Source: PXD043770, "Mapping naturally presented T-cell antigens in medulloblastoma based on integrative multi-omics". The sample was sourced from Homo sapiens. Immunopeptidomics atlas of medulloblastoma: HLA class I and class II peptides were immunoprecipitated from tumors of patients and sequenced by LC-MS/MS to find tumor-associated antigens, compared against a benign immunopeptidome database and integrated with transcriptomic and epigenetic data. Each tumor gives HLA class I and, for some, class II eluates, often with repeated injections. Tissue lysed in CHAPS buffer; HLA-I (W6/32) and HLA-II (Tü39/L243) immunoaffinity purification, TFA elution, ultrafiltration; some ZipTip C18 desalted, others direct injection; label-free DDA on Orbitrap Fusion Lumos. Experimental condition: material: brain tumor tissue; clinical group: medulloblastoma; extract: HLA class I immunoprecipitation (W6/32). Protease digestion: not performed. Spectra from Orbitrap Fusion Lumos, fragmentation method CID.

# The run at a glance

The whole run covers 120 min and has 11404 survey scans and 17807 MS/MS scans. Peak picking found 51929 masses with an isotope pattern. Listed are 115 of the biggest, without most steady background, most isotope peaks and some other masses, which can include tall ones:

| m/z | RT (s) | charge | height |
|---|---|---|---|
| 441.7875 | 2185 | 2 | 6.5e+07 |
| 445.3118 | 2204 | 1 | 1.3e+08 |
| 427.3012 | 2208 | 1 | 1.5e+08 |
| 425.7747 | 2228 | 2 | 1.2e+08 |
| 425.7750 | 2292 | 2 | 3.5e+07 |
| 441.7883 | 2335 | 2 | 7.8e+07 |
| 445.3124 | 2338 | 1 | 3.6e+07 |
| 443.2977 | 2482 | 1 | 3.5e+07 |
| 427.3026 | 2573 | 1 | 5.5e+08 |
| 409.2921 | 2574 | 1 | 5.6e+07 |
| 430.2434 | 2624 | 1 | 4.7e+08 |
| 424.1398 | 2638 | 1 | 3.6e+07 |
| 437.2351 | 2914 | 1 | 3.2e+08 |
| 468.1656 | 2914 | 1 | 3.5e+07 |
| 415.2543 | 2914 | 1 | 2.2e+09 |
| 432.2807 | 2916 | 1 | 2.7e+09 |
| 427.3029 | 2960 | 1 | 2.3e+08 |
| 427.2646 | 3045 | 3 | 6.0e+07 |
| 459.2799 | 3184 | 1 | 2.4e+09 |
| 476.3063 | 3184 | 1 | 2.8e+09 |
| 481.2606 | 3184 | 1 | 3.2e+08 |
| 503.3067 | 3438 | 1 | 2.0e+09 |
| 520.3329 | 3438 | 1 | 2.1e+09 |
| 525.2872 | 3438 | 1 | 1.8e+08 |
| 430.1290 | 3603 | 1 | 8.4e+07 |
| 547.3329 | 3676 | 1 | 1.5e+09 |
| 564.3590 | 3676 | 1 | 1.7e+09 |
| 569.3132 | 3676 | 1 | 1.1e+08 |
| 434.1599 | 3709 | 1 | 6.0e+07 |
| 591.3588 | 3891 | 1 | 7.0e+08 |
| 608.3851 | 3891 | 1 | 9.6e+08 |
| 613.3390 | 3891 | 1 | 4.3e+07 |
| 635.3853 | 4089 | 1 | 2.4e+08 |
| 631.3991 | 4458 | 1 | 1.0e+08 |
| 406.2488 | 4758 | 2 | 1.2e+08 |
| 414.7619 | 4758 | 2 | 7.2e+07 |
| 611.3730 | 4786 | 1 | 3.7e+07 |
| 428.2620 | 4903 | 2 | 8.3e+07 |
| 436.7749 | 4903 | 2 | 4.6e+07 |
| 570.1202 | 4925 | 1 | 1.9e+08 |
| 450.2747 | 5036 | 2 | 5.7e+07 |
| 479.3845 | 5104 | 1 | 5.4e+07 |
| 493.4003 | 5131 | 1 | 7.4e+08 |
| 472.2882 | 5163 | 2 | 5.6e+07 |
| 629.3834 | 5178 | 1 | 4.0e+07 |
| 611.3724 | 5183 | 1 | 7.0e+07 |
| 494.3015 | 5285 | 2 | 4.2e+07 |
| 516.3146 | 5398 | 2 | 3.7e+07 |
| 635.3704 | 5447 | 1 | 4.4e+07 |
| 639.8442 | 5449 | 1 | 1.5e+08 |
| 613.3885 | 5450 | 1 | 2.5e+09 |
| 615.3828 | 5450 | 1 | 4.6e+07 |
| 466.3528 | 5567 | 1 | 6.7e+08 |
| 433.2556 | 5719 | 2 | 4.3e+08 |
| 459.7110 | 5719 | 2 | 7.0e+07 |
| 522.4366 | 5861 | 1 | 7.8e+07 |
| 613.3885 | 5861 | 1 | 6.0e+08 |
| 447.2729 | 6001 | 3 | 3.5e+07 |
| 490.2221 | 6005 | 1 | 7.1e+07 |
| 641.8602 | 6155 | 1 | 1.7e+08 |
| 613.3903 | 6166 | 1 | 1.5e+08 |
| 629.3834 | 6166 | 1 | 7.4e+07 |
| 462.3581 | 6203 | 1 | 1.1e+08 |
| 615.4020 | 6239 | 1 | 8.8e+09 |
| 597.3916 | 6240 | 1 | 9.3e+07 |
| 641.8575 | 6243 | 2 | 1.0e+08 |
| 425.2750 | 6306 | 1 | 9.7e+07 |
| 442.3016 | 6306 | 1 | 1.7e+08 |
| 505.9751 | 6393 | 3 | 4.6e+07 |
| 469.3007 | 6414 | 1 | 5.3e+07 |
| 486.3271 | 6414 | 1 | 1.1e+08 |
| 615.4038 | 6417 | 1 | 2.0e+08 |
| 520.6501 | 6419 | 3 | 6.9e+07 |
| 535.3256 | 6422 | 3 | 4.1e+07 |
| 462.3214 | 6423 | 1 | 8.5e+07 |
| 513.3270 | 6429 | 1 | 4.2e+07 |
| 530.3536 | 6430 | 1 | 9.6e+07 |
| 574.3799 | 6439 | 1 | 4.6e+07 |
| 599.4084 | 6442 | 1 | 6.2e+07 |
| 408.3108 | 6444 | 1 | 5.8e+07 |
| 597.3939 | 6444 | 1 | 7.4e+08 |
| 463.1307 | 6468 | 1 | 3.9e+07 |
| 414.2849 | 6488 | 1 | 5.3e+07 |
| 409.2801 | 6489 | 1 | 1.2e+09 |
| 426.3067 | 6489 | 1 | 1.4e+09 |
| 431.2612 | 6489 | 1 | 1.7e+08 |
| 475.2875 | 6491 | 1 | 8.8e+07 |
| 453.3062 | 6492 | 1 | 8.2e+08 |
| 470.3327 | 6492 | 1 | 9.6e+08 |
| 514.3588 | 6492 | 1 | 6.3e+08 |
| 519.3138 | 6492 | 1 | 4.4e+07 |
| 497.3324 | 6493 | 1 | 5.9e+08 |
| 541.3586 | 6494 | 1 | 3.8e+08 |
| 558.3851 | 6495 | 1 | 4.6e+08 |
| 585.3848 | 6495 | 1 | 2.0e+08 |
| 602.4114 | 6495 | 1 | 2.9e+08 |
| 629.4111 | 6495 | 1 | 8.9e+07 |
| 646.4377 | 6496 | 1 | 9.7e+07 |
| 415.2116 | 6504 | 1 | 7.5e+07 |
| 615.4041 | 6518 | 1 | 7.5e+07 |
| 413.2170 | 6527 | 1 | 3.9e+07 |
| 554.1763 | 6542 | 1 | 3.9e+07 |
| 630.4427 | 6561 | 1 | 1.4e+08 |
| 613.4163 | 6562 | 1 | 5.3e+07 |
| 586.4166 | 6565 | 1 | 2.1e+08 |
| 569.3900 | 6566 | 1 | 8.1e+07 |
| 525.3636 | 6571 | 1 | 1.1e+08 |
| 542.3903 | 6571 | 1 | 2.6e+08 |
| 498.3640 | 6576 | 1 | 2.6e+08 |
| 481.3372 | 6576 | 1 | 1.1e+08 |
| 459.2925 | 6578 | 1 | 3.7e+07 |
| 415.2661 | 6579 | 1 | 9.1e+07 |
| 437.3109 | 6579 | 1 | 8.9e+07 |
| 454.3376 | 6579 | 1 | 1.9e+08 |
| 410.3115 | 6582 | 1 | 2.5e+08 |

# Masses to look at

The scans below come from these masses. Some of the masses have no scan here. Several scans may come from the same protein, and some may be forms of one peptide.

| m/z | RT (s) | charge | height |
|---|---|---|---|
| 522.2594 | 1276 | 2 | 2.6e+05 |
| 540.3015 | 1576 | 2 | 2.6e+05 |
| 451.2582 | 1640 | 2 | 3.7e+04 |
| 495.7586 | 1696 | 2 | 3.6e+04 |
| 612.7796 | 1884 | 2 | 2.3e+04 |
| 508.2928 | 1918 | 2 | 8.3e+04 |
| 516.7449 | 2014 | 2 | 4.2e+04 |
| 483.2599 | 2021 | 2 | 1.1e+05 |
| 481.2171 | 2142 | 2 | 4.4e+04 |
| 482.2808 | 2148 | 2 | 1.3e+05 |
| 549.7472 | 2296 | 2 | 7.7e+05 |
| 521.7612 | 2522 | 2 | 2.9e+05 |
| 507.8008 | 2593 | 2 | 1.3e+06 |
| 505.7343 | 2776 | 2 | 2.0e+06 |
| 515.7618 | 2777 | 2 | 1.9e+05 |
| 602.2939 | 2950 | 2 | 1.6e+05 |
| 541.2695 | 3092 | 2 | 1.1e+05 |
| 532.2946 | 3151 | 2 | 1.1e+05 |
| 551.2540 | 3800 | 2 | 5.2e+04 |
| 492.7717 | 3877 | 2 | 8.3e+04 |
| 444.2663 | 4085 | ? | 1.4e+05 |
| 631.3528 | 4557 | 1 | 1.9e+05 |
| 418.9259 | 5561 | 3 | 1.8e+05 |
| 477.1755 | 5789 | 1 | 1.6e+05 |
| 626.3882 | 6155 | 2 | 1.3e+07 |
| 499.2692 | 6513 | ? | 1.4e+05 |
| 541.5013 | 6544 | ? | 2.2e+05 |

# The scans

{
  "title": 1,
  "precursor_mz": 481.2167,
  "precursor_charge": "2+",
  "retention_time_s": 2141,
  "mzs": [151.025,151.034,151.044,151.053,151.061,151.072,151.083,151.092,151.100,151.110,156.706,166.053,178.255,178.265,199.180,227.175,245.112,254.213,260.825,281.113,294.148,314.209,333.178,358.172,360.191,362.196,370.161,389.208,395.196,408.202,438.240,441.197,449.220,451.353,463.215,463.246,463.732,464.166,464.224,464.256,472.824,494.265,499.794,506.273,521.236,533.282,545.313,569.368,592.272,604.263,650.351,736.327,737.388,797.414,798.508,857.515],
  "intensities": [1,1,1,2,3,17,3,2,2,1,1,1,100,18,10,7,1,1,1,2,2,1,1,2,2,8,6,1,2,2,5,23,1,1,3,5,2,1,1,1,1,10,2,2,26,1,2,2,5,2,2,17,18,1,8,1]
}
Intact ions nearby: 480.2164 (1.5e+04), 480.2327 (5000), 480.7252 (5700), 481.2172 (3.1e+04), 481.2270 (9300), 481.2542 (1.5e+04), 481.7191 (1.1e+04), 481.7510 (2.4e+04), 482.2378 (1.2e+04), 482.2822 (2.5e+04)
Likeliest peptide: GQTAYATSY
Conf.: good, 90%
Source protein: RNA-binding protein EWS (EWSR1, Q01844)
Fragment assignments:
mz,ion
370.161,y3 +TSY
441.197,y4 +A
604.263,y5 +Y
358.172,b4
521.236,b5 +Y
592.272,b6 +A

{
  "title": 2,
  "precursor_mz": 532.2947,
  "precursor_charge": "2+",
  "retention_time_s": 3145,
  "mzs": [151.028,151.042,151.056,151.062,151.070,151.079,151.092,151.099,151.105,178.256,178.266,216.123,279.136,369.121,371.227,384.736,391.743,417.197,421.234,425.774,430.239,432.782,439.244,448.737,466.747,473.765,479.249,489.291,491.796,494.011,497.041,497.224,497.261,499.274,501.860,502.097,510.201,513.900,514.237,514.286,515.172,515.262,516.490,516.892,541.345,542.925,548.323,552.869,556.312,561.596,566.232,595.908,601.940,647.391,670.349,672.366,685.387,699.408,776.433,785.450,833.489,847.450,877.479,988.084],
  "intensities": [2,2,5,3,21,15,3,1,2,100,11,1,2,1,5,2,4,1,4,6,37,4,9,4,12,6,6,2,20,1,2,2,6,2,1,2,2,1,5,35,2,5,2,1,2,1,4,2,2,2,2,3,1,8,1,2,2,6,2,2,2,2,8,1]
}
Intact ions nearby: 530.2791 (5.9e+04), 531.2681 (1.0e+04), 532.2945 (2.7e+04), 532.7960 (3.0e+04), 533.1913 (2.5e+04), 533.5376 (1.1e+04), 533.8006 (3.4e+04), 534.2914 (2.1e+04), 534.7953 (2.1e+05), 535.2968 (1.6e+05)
Likeliest peptide: VSTEVRLM(+15.99)I
Conf.: firm, 99%
Source protein: Microtubule-associated protein 1B (MAP1B, P46821)
Fragment assignments:
mz,ion
279.136,y2 +M(+15.99)I
548.323,y4 +RL
647.391,y5 +V
776.433,y6 +E
877.479,y7 +T
439.244,y7++
417.197,b4
672.366,b6 +VR
785.450,b7 +L
466.747,b8++ +M(+15.99)
430.239,y7-H2O++

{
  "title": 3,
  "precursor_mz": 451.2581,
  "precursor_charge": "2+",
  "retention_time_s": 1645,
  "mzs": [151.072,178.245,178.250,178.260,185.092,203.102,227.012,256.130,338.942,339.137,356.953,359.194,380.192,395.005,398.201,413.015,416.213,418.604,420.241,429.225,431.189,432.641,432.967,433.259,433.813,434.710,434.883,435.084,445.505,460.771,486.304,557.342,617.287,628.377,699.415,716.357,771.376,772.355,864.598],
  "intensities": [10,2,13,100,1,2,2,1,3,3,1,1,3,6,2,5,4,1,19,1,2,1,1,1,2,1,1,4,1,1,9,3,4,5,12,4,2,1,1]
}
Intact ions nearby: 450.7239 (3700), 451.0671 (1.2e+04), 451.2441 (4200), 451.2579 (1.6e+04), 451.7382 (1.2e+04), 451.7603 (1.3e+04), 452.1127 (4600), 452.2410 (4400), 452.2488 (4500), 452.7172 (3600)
Likeliest peptide: TTAAAPTLR
Conf.: firm, 99%
Source protein: Uncharacterized protein C19orf47 (C19orf47, Q8N9M1)
Fragment assignments:
mz,ion
486.304,y4
557.342,y5 +A
628.377,y6 +A
699.415,y7 +A
203.102,b2 +TT
416.213,b5 +AAA
185.092,b2-H2O
256.130,b3-H2O
398.201,b5-H2O

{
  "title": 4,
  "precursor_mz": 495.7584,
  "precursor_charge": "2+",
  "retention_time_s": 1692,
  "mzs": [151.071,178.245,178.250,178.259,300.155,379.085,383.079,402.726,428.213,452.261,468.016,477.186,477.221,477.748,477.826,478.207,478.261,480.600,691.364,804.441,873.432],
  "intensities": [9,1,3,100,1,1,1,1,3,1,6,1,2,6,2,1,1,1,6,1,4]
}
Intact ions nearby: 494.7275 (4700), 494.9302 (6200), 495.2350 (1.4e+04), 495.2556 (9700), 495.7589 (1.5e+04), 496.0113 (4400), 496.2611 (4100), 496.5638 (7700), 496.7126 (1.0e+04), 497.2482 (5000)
Likeliest peptide: DAIENKTTV
Conf.: good, 90%
Source protein: Guanine nucleotide-binding protein-like 3-like protein (GNL3L, Q9NVN8)
Fragment assignments:
mz,ion
691.364,y6
804.441,y7 +I
402.726,y7++
300.155,b3 +DAI
873.432,b8
428.213,b8-H2O++

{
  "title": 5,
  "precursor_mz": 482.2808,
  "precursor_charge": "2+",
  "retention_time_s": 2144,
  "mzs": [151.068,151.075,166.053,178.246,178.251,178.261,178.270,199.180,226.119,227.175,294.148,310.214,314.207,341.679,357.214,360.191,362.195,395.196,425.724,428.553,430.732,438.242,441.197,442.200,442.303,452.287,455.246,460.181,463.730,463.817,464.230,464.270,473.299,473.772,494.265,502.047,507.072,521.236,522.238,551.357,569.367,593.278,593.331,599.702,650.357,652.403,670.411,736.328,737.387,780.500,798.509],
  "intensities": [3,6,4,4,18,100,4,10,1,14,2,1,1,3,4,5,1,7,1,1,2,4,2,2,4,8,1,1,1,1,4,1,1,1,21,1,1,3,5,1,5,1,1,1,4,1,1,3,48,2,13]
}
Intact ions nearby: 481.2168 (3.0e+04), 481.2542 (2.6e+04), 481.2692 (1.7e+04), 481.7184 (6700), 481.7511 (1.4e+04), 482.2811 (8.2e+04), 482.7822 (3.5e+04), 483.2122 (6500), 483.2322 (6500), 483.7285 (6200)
Likeliest peptide: ILSGVVTKM(+15.99)
Conf.: firm, 99%
Source protein: Small ribosomal subunit protein uS17 (RPS11, P62280)
Fragment assignments:
mz,ion
166.053,y1 +M(+15.99)
294.148,y2 +K
395.196,y3 +T
494.265,y4 +V
593.331,y5 +V
650.357,y6 +G
737.387,y7 +S
227.175,b2 +IL
314.207,b3 +S
569.367,b6 +GVV
670.411,b7 +T
798.509,b8 +K
360.191,y7-H2O++
452.287,b5-H2O
551.357,b6-H2O
652.403,b7-H2O
780.500,b8-H2O
199.180,a2
473.772,p-NH3++
357.214,int(LSGV)

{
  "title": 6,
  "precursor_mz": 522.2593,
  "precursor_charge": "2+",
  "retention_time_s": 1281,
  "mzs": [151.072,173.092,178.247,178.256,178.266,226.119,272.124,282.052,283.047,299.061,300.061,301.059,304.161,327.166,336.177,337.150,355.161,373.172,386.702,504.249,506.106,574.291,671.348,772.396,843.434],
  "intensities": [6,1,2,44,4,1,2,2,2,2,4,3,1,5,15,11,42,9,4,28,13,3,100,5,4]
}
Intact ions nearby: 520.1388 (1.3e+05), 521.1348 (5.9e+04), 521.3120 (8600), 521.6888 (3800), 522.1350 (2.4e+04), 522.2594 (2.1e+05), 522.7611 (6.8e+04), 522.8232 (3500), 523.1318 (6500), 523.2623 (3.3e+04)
Likeliest peptide: EAATPGGGVER
Conf.: firm, 99%
Source protein: Sal-like protein 2 (SALL2, Q9Y467)
Fragment assignments:
mz,ion
304.161,y2 +ER
574.291,y6
671.348,y7 +P
336.177,y7++
772.396,y8 +T
386.702,y8++
843.434,y9 +A
272.124,b3 +EAA
373.172,b4 +T
355.161,b4-H2O
173.092,a2
327.166,int(ATPG)

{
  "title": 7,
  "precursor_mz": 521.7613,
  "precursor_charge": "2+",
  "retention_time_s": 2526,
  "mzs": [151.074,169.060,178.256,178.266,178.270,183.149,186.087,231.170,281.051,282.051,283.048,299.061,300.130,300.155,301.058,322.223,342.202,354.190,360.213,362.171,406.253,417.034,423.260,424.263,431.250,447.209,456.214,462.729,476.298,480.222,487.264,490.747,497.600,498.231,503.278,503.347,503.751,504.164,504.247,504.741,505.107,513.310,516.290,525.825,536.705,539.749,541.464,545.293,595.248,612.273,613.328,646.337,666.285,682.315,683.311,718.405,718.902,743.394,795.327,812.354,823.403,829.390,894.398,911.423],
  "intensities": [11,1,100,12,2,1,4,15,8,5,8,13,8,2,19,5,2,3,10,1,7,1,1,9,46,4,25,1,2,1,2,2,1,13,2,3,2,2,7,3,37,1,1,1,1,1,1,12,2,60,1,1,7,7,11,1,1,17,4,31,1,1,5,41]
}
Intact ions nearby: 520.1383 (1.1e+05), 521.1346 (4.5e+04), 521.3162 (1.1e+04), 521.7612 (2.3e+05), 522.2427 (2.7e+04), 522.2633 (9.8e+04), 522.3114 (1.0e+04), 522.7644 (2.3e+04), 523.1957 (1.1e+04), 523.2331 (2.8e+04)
Likeliest peptide: GQNPTNAEVL
Conf.: firm, 99%
Source protein: Myosin light polypeptide 6 (MYL6, P60660) (or a close relative)
Fragment assignments:
mz,ion
231.170,y2 +VL
360.213,y3 +E
431.250,y4 +A
545.293,y5 +N
646.337,y6 +T
743.394,y7 +P
186.087,b2 +GQ
300.130,b3 +N
498.231,b5 +PT
612.273,b6 +N
683.311,b7 +A
812.354,b8 +E
911.423,b9 +V
342.202,y3-H2O
169.060,b2-NH3
480.222,b5-H2O
595.248,b6-NH3
666.285,b7-NH3
795.327,b8-NH3
894.398,b9-NH3
300.155,int(AEV)

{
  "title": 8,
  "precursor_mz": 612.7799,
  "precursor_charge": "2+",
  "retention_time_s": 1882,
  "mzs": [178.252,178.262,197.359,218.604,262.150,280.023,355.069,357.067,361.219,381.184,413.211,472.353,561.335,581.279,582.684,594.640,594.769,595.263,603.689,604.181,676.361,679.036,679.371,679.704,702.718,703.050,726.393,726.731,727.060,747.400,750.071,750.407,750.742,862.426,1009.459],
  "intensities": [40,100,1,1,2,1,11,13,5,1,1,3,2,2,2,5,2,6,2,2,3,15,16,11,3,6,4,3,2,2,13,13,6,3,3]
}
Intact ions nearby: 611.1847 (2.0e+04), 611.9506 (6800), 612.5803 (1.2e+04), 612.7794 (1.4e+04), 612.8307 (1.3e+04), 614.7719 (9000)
Likeliest peptide: NTM(+15.99)DADSLVSR
Conf.: good, 90%
Source protein: Natural resistance-associated macrophage protein 2 (SLC11A2, P49281)
Fragment assignments:
mz,ion
262.150,y2 +SR
361.219,y3 +V
561.335,y5 +SL
676.361,y6 +D
747.400,y7 +A
862.426,y8 +D
1009.459,y9 +M(+15.99)

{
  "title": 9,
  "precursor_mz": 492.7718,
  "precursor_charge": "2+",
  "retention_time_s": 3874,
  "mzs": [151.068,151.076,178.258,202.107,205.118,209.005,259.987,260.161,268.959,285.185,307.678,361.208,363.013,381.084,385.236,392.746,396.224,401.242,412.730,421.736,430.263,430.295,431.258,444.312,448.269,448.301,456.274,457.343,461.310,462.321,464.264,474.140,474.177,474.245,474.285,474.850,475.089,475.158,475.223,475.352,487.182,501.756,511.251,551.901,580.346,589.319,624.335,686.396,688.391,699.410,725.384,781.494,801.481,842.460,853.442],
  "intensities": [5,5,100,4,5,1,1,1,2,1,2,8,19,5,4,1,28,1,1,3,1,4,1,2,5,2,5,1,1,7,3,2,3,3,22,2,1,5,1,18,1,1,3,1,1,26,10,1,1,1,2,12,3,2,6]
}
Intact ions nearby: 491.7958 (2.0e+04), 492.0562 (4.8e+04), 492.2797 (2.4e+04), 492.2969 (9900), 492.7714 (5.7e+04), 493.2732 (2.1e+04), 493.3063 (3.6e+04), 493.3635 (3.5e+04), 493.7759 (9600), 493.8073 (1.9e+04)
Likeliest peptide: AAPGVDLTQL
Conf.: firm, 99%
Source protein: Keratin, type I cytoskeletal 10 (KRT10, P13645) (or a close relative), a common contaminant
Fragment assignments:
mz,ion
260.161,y2 +QL
361.208,y3 +T
589.319,y5 +DL
688.391,y6 +V
842.460,y8 +PG
396.224,b5
511.251,b6 +D
624.335,b7 +L
725.384,b8 +T
853.442,b9 +Q

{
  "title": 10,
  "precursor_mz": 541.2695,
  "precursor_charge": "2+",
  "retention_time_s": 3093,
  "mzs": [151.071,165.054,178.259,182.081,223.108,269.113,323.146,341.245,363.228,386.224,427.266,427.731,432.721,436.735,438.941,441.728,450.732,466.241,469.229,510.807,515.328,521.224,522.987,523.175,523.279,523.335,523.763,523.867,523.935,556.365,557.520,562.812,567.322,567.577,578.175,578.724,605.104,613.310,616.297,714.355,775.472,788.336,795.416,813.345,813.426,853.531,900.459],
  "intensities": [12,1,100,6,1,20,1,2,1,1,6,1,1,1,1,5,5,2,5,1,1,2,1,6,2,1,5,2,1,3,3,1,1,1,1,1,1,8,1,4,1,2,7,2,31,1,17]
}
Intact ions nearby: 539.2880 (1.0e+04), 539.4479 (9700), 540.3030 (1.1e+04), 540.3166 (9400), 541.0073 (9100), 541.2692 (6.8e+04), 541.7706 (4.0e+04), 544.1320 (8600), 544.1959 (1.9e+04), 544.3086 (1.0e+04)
Likeliest peptide: SQHIFTVSY
Conf.: firm, 99%
Source protein: Receptor-type tyrosine-protein phosphatase zeta (PTPRZ1, P23471)
Fragment assignments:
mz,ion
182.081,y1 +Y
269.113,y2 +S
469.229,y4 +TV
616.297,y5 +F
466.241,b4
613.310,b5 +F
714.355,b6 +T
813.426,b7 +V
900.459,b8 +S
450.732,b8++
795.416,b7-H2O
441.728,b8-H2O++

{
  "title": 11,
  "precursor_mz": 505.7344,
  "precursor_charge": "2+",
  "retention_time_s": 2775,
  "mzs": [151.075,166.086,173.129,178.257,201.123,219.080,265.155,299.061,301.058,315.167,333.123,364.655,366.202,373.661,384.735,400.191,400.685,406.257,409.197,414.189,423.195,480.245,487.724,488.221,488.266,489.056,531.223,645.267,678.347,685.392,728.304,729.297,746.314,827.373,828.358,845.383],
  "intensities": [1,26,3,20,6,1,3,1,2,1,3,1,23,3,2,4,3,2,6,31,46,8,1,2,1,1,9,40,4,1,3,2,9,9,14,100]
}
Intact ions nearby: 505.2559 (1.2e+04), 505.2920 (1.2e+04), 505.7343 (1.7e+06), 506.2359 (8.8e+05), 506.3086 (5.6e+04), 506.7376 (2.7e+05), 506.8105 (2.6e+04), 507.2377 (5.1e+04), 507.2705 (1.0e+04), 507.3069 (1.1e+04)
Likeliest peptide: AM(+15.99)NPTNTVF
Conf.: firm, 99%
Source protein: Heat shock cognate 71 kDa protein (HSPA8, P11142)
Fragment assignments:
mz,ion
166.086,y1 +F
265.155,y2 +V
366.202,y3 +T
480.245,y4 +N
678.347,y6 +PT
219.080,b2 +AM(+15.99)
333.123,b3 +N
531.223,b5 +PT
645.267,b6 +N
746.314,b7 +T
845.383,b8 +V
728.304,b7-H2O
827.373,b8-H2O
828.358,b8-NH3
173.129,int(TV-CO)
201.123,int(TV)
315.167,int(NTV)

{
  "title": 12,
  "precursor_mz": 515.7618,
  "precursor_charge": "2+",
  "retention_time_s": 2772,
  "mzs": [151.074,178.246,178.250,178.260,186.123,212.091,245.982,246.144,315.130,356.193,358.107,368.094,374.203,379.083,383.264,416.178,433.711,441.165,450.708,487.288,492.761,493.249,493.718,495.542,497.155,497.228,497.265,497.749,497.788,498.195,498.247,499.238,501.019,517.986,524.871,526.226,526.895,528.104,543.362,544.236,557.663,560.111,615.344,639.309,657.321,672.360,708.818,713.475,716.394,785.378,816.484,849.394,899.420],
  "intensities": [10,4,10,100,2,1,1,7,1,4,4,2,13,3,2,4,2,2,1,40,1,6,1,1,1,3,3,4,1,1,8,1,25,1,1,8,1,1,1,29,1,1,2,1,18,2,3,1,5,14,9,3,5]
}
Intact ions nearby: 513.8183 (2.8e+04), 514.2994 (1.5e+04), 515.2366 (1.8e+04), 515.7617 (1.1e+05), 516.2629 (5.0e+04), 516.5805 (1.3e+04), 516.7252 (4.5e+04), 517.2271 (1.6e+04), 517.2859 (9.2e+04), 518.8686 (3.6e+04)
Likeliest peptide: DAQTQIQNI
Conf.: firm, 99%
Source protein: Protein transport protein Sec23A (SEC23A, Q15436)
Fragment assignments:
mz,ion
246.144,y2 +NI
374.203,y3 +Q
487.288,y4 +I
615.344,y5 +Q
716.394,y6 +T
315.130,b3 +DAQ
416.178,b4 +T
544.236,b5 +Q
657.321,b6 +I
785.378,b7 +Q
899.420,b8 +N
356.193,y3-H2O
526.226,b5-H2O
639.309,b6-H2O

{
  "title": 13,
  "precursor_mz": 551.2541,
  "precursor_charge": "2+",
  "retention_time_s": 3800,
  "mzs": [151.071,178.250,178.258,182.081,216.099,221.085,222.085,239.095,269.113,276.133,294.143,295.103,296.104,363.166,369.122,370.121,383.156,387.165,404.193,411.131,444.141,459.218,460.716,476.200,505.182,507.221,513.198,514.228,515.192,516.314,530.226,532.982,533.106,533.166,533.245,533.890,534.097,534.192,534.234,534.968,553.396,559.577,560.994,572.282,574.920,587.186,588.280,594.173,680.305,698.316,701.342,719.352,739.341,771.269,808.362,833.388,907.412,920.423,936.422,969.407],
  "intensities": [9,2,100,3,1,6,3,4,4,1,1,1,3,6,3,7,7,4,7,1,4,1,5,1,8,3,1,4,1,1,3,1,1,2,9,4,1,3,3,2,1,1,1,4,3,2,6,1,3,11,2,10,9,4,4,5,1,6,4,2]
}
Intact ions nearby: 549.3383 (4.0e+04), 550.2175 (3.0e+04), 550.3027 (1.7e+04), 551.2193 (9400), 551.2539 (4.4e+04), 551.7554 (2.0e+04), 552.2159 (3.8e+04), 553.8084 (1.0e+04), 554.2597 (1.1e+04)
Likeliest peptide: QQFPAFNSY
Conf.: firm, 98%
Source protein: E3 ubiquitin-protein ligase RNF10 (RNF10, Q8N5U6)
Fragment assignments:
mz,ion
182.081,y1 +Y
269.113,y2 +S
383.156,y3 +N
530.226,y4 +F
698.316,y6 +PA
404.193,b3 +QQF
572.282,b5 +PA
719.352,b6 +F
833.388,b7 +N
920.423,b8 +S
513.198,y4-NH3
680.305,y6-H2O
387.165,b3-NH3
701.342,b6-H2O
Probably mixed in: SQFPQGYQF (2+, m/z 551.25): b2 216.099, y2 294.143, b3 363.166, y4 514.228, b5 588.280, y6 739.341, b7 808.362, b8 936.422

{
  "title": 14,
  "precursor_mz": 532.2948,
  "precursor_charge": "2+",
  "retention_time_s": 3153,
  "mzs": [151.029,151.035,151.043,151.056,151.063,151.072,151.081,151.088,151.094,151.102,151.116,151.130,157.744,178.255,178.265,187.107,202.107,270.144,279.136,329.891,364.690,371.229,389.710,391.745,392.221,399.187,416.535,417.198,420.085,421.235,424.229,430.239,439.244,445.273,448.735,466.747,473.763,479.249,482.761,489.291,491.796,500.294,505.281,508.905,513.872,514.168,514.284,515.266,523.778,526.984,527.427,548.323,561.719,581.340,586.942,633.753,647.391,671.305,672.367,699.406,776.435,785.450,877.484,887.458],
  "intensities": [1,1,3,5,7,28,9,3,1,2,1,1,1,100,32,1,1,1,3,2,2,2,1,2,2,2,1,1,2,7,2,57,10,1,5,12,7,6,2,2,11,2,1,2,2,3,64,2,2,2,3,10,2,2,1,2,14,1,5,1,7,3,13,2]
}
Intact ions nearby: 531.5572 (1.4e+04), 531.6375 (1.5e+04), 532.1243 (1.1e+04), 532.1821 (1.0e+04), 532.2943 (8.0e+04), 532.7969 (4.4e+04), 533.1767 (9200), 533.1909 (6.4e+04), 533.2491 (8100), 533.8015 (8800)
The same precursor as scan 2 and at about the same time. Shared peaks include scan 2's b7, b8++, y2, y4, y5, y6, y7 and y7++.
Likeliest peptide: VSTEVRLM(+15.99)I
Conf.: firm, 99%
Source protein: Microtubule-associated protein 1B (MAP1B, P46821)
Fragment assignments:
mz,ion
279.136,y2 +M(+15.99)I
392.221,y3 +L
548.323,y4 +R
647.391,y5 +V
776.435,y6 +E
877.484,y7 +T
439.244,y7++
482.761,y8++ +S
187.107,b2 +VS
417.198,b4 +TE
672.367,b6 +VR
785.450,b7 +L
466.747,b8++ +M(+15.99)
430.239,y7-H2O++
270.144,b3-H2O
399.187,b4-H2O
500.294,p-CH4SO++
523.778,p-NH3++

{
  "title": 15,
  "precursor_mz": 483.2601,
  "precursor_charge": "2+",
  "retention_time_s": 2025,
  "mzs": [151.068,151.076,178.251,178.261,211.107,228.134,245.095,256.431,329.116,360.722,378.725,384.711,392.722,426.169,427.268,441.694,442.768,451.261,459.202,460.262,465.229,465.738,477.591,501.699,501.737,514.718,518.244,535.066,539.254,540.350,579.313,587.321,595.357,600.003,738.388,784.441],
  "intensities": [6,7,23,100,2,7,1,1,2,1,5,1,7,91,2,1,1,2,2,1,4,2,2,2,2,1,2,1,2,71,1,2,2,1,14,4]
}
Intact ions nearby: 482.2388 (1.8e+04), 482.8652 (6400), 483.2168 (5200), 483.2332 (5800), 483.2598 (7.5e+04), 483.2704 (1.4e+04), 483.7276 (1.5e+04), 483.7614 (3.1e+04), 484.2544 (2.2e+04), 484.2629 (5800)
Likeliest peptide: VQKAIPM(+15.99)Y
Conf.: firm, 99%
Source protein: V-type proton ATPase subunit E 1 (ATP6V1E1, P36543)
Fragment assignments:
mz,ion
329.116,y2 +M(+15.99)Y
426.169,y3 +P
539.254,y4 +I
738.388,y6 +KA
228.134,b2 +VQ
427.268,b4 +KA
540.350,b5 +I
784.441,b7 +PM(+15.99)
392.722,b7++
211.107,b2-NH3
451.261,p-CH4SO++
245.095,int(PM(+15.99))

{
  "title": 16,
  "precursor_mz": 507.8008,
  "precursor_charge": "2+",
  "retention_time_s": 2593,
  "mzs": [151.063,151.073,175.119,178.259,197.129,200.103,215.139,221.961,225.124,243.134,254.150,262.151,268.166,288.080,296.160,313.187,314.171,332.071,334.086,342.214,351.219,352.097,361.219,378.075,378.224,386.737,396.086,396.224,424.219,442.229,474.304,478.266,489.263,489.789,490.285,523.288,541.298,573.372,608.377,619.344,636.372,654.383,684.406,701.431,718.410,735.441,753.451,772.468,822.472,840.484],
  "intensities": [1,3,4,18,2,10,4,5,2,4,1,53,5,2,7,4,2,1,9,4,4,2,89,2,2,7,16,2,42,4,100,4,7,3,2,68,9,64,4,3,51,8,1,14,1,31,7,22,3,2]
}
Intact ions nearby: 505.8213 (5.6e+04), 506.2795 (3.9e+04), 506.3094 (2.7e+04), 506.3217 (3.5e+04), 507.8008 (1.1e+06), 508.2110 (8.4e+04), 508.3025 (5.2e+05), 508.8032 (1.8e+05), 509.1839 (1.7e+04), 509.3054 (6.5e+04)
Likeliest peptide: ELAQVIVSR
Conf.: firm, 99%
Source protein: Cytokine-like nuclear factor N-PAC (GLYR1, Q49A26)
Fragment assignments:
mz,ion
175.119,y1 +R
262.151,y2 +S
361.219,y3 +V
474.304,y4 +I
573.372,y5 +V
701.431,y6 +Q
351.219,y6++
772.468,y7 +A
386.737,y7++
243.134,b2 +EL
314.171,b3 +A
442.229,b4 +Q
541.298,b5 +V
654.383,b6 +I
753.451,b7 +V
840.484,b8 +S
684.406,y6-NH3
342.214,y6-H2O++
378.224,y7-NH3++
225.124,b2-H2O
296.160,b3-H2O
424.219,b4-H2O
523.288,b5-H2O
636.372,b6-H2O
735.441,b7-H2O
822.472,b8-H2O
215.139,a2
200.103,int(AQ)
313.187,int(LAQ)

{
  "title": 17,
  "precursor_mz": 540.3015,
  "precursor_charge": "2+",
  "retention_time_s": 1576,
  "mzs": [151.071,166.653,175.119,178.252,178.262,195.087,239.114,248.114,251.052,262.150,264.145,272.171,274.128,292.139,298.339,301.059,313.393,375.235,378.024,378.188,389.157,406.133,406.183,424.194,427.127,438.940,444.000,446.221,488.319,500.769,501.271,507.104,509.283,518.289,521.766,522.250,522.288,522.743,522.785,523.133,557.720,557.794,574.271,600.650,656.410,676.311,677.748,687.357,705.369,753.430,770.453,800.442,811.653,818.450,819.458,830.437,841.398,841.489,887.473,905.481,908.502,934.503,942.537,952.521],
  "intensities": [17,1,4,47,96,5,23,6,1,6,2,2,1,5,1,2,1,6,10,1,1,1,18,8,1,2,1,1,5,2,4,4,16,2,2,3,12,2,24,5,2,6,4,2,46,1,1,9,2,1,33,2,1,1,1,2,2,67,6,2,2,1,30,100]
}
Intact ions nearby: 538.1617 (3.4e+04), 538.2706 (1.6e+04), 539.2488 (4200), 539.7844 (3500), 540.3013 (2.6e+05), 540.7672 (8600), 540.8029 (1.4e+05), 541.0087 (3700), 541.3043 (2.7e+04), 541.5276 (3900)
Likeliest peptide: GQHTLPALSR
Conf.: firm, 99%
Source protein: Regulator of G-protein signaling 3 (RGS3, P49796)
Fragment assignments:
mz,ion
175.119,y1 +R
262.150,y2 +S
375.235,y3 +L
656.410,y6 +LPA
424.194,b4
705.369,b7 +LPA
818.450,b8 +L
905.481,b9 +S
406.183,b4-H2O
687.357,b7-H2O
800.442,b8-H2O
887.473,b9-H2O
819.458,b8 iso1

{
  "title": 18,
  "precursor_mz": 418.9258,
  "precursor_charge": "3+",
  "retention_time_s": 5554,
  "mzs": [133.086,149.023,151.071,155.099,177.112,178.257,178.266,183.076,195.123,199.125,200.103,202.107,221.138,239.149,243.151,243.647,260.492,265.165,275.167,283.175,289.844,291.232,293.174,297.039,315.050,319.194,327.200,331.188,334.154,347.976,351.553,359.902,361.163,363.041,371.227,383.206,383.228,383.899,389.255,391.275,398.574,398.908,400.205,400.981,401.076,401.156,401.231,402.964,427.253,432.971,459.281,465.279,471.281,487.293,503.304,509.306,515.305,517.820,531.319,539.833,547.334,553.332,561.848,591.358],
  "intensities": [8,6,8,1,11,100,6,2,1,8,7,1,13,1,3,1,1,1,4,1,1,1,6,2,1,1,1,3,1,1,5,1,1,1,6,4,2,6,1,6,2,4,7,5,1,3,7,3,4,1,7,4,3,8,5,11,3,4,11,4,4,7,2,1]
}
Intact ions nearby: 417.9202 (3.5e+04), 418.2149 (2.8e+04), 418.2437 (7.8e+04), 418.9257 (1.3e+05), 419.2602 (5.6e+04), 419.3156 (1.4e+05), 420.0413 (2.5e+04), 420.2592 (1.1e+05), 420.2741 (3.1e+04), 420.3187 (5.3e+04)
Likeliest peptide: no reliable match

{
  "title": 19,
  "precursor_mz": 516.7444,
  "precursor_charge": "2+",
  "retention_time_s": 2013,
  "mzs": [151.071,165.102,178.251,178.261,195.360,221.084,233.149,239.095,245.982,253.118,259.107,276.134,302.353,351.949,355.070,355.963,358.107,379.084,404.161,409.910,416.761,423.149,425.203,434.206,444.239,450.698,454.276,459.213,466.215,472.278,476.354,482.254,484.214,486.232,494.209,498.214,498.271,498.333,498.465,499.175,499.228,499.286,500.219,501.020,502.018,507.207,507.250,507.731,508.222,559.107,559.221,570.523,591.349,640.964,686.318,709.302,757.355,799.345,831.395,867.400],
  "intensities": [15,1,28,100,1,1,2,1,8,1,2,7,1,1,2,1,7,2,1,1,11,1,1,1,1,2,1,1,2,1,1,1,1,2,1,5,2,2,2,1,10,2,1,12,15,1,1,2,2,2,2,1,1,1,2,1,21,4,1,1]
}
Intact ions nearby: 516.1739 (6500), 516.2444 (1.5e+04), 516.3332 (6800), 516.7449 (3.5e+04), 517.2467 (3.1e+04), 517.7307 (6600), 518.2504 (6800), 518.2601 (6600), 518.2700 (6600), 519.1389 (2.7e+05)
Likeliest peptide: FQAM(+15.99)GKTSF
Conf.: good, 90%
Source protein: Cytokine-like nuclear factor N-PAC (GLYR1, Q49A26)
Fragment assignments:
mz,ion
253.118,y2 +SF
686.318,y6
757.355,y7 +A
276.134,b2 +FQ
494.209,b4 +AM(+15.99)
867.400,b8
434.206,b8++
259.107,b2-NH3
425.203,b8-H2O++
466.215,a4

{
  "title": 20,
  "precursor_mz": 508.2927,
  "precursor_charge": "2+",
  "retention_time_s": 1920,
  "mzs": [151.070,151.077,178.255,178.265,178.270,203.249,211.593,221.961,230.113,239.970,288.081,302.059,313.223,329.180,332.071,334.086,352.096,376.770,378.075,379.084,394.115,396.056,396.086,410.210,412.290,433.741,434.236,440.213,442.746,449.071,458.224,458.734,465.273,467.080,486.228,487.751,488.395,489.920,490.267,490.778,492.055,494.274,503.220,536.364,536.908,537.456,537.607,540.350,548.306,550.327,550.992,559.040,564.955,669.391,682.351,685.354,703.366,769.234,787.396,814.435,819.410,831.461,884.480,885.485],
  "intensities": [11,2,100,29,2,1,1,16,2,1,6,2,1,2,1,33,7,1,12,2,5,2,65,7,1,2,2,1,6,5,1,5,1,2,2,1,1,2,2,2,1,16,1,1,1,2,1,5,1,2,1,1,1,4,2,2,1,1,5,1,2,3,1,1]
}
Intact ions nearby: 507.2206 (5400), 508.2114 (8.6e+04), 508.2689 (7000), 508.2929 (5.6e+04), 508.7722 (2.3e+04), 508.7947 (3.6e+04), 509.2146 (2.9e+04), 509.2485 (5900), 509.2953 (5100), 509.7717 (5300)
Likeliest peptide: LAKVQENTI
Conf.: good, 90%
Source protein: Glycerophosphocholine phosphodiesterase GPCPD1 (GPCPD1, Q9NPB8)
Fragment assignments:
mz,ion
703.366,y6
831.461,y7 +K
313.223,b3 +LAK
412.290,b4 +V
540.350,b5 +Q
669.391,b6 +E
884.480,b8 +NT
442.746,b8++
329.180,y3-H2O
458.224,y4-H2O
685.354,y6-H2O
814.435,y7-NH3
433.741,b8-H2O++
434.236,b8-NH3++
885.485,b8 iso1

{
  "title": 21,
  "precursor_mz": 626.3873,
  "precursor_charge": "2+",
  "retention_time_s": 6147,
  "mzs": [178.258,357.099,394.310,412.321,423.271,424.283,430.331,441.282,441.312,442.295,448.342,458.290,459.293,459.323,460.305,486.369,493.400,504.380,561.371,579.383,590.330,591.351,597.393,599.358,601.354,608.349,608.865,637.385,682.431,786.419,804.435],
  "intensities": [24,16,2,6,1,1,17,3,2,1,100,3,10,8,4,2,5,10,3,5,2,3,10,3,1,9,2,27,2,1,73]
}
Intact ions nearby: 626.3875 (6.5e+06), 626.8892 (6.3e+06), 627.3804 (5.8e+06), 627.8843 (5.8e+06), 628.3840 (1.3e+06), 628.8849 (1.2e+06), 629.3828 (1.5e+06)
Likeliest peptide: none found

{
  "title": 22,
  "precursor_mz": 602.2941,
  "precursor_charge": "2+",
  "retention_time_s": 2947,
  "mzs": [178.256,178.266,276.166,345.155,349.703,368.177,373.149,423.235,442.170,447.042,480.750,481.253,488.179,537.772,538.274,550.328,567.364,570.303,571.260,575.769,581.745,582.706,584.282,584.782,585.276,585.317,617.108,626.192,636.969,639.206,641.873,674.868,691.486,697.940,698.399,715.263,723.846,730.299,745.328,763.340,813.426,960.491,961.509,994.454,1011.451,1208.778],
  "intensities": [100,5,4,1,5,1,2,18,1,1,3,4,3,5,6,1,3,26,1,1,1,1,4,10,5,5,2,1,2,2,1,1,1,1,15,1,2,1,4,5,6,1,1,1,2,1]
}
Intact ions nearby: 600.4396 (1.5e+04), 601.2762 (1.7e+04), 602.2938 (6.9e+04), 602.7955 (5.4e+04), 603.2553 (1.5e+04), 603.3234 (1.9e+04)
Likeliest peptide: ENFDKFFTR
Conf.: firm, 99%
Source protein: Protein kinase C alpha type (PRKCA, P17252) (or a close relative)
Fragment assignments:
mz,ion
276.166,y2 +TR
423.235,y3 +F
570.303,y4 +F
698.399,y5 +K
349.703,y5++
813.426,y6 +D
960.491,y7 +F
480.750,y7++
537.772,y8++ +N
373.149,b3-H2O
488.179,b4-H2O
763.340,b6-H2O
1011.451,b8-H2O
481.253,y7++ iso1
538.274,y8++ iso1

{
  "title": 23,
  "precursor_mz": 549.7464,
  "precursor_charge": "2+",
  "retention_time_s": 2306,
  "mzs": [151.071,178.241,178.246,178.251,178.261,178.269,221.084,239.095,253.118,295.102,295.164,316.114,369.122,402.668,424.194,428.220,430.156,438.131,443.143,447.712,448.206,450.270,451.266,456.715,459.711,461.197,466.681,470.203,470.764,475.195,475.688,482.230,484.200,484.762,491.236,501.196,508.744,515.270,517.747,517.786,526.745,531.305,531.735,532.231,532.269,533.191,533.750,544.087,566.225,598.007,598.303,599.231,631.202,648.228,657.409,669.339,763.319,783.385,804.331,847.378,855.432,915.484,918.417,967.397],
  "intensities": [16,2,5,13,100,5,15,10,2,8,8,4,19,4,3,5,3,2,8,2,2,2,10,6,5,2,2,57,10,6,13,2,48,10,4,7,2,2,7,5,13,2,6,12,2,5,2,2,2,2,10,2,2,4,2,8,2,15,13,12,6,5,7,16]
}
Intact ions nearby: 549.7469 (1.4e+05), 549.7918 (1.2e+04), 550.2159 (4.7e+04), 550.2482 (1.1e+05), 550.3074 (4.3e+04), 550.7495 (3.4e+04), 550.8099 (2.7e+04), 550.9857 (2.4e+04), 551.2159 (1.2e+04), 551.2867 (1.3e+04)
Likeliest peptide: DAENAM(+15.99)RYI
Conf.: firm, 99%
Source protein: Nuclear cap-binding protein subunit 2 (NCBP2, P52298)
Fragment assignments:
mz,ion
295.164,y2 +YI
451.266,y3 +R
598.303,y4 +M(+15.99)
669.339,y5 +A
783.385,y6 +N
456.715,y7++ +E
316.114,b3 +DAE
430.156,b4 +N
501.196,b5 +A
648.228,b6 +M(+15.99)
804.331,b7 +R
402.668,b7++
967.397,b8 +Y
484.200,b8++
447.712,y7-H2O++
448.206,y7-NH3++
631.202,b6-NH3
475.195,b8-H2O++
475.688,b8-NH3++
517.747,p-CH4SO++

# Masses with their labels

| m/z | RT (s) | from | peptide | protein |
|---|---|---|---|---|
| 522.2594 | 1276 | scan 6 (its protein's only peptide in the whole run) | EAATPGGGVER | SALL2 (rests on one peptide) |
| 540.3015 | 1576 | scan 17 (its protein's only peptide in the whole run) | GQHTLPALSR | RGS3 (rests on one peptide) |
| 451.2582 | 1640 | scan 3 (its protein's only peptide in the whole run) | TTAAAPTLR | C19orf47 (rests on one peptide) |
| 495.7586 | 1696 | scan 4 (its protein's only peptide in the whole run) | DAIENKTTV | GNL3L (rests on one peptide) |
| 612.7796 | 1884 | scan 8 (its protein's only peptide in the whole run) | NTM(+15.99)DADSLVSR | SLC11A2 (rests on one peptide) |
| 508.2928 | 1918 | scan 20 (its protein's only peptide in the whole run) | LAKVQENTI | GPCPD1 (rests on one peptide) |
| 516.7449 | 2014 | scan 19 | FQAM(+15.99)GKTSF | GLYR1 |
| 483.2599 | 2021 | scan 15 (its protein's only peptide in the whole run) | VQKAIPM(+15.99)Y | ATP6V1E1 (rests on one peptide) |
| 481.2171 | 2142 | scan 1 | GQTAYATSY | EWSR1 |
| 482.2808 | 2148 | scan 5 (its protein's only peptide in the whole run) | ILSGVVTKM(+15.99) | RPS11 (rests on one peptide) |
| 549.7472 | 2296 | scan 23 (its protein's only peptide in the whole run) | DAENAM(+15.99)RYI | NCBP2 (rests on one peptide) |
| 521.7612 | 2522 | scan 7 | GQNPTNAEVL | MYL6 (or a close relative) |
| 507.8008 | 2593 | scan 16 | ELAQVIVSR | GLYR1 |
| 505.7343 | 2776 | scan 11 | AM(+15.99)NPTNTVF | HSPA8 |
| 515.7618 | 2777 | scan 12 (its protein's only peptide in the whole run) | DAQTQIQNI | SEC23A (rests on one peptide) |
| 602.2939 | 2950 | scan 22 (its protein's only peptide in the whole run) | ENFDKFFTR | PRKCA (or a close relative) (rests on one peptide) |
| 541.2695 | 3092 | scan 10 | SQHIFTVSY | PTPRZ1 |
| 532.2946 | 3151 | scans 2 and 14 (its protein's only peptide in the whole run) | VSTEVRLM(+15.99)I | MAP1B (rests on one peptide) |
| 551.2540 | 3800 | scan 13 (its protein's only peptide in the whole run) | QQFPAFNSY | RNF10 (rests on one peptide) |
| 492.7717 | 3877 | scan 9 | AAPGVDLTQL | KRT10 (or a close relative), a contaminant |
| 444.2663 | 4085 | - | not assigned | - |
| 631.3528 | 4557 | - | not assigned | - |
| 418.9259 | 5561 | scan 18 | not assigned | - |
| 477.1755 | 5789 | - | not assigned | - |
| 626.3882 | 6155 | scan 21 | not assigned | - |
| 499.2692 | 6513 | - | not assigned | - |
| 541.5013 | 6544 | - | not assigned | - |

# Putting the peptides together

- Scans 16 and 19: 2 peptides of Cytokine-like nuclear factor N-PAC (GLYR1, Q49A26). These scans cover residues 370-378 and 417-425 of its 553 residues.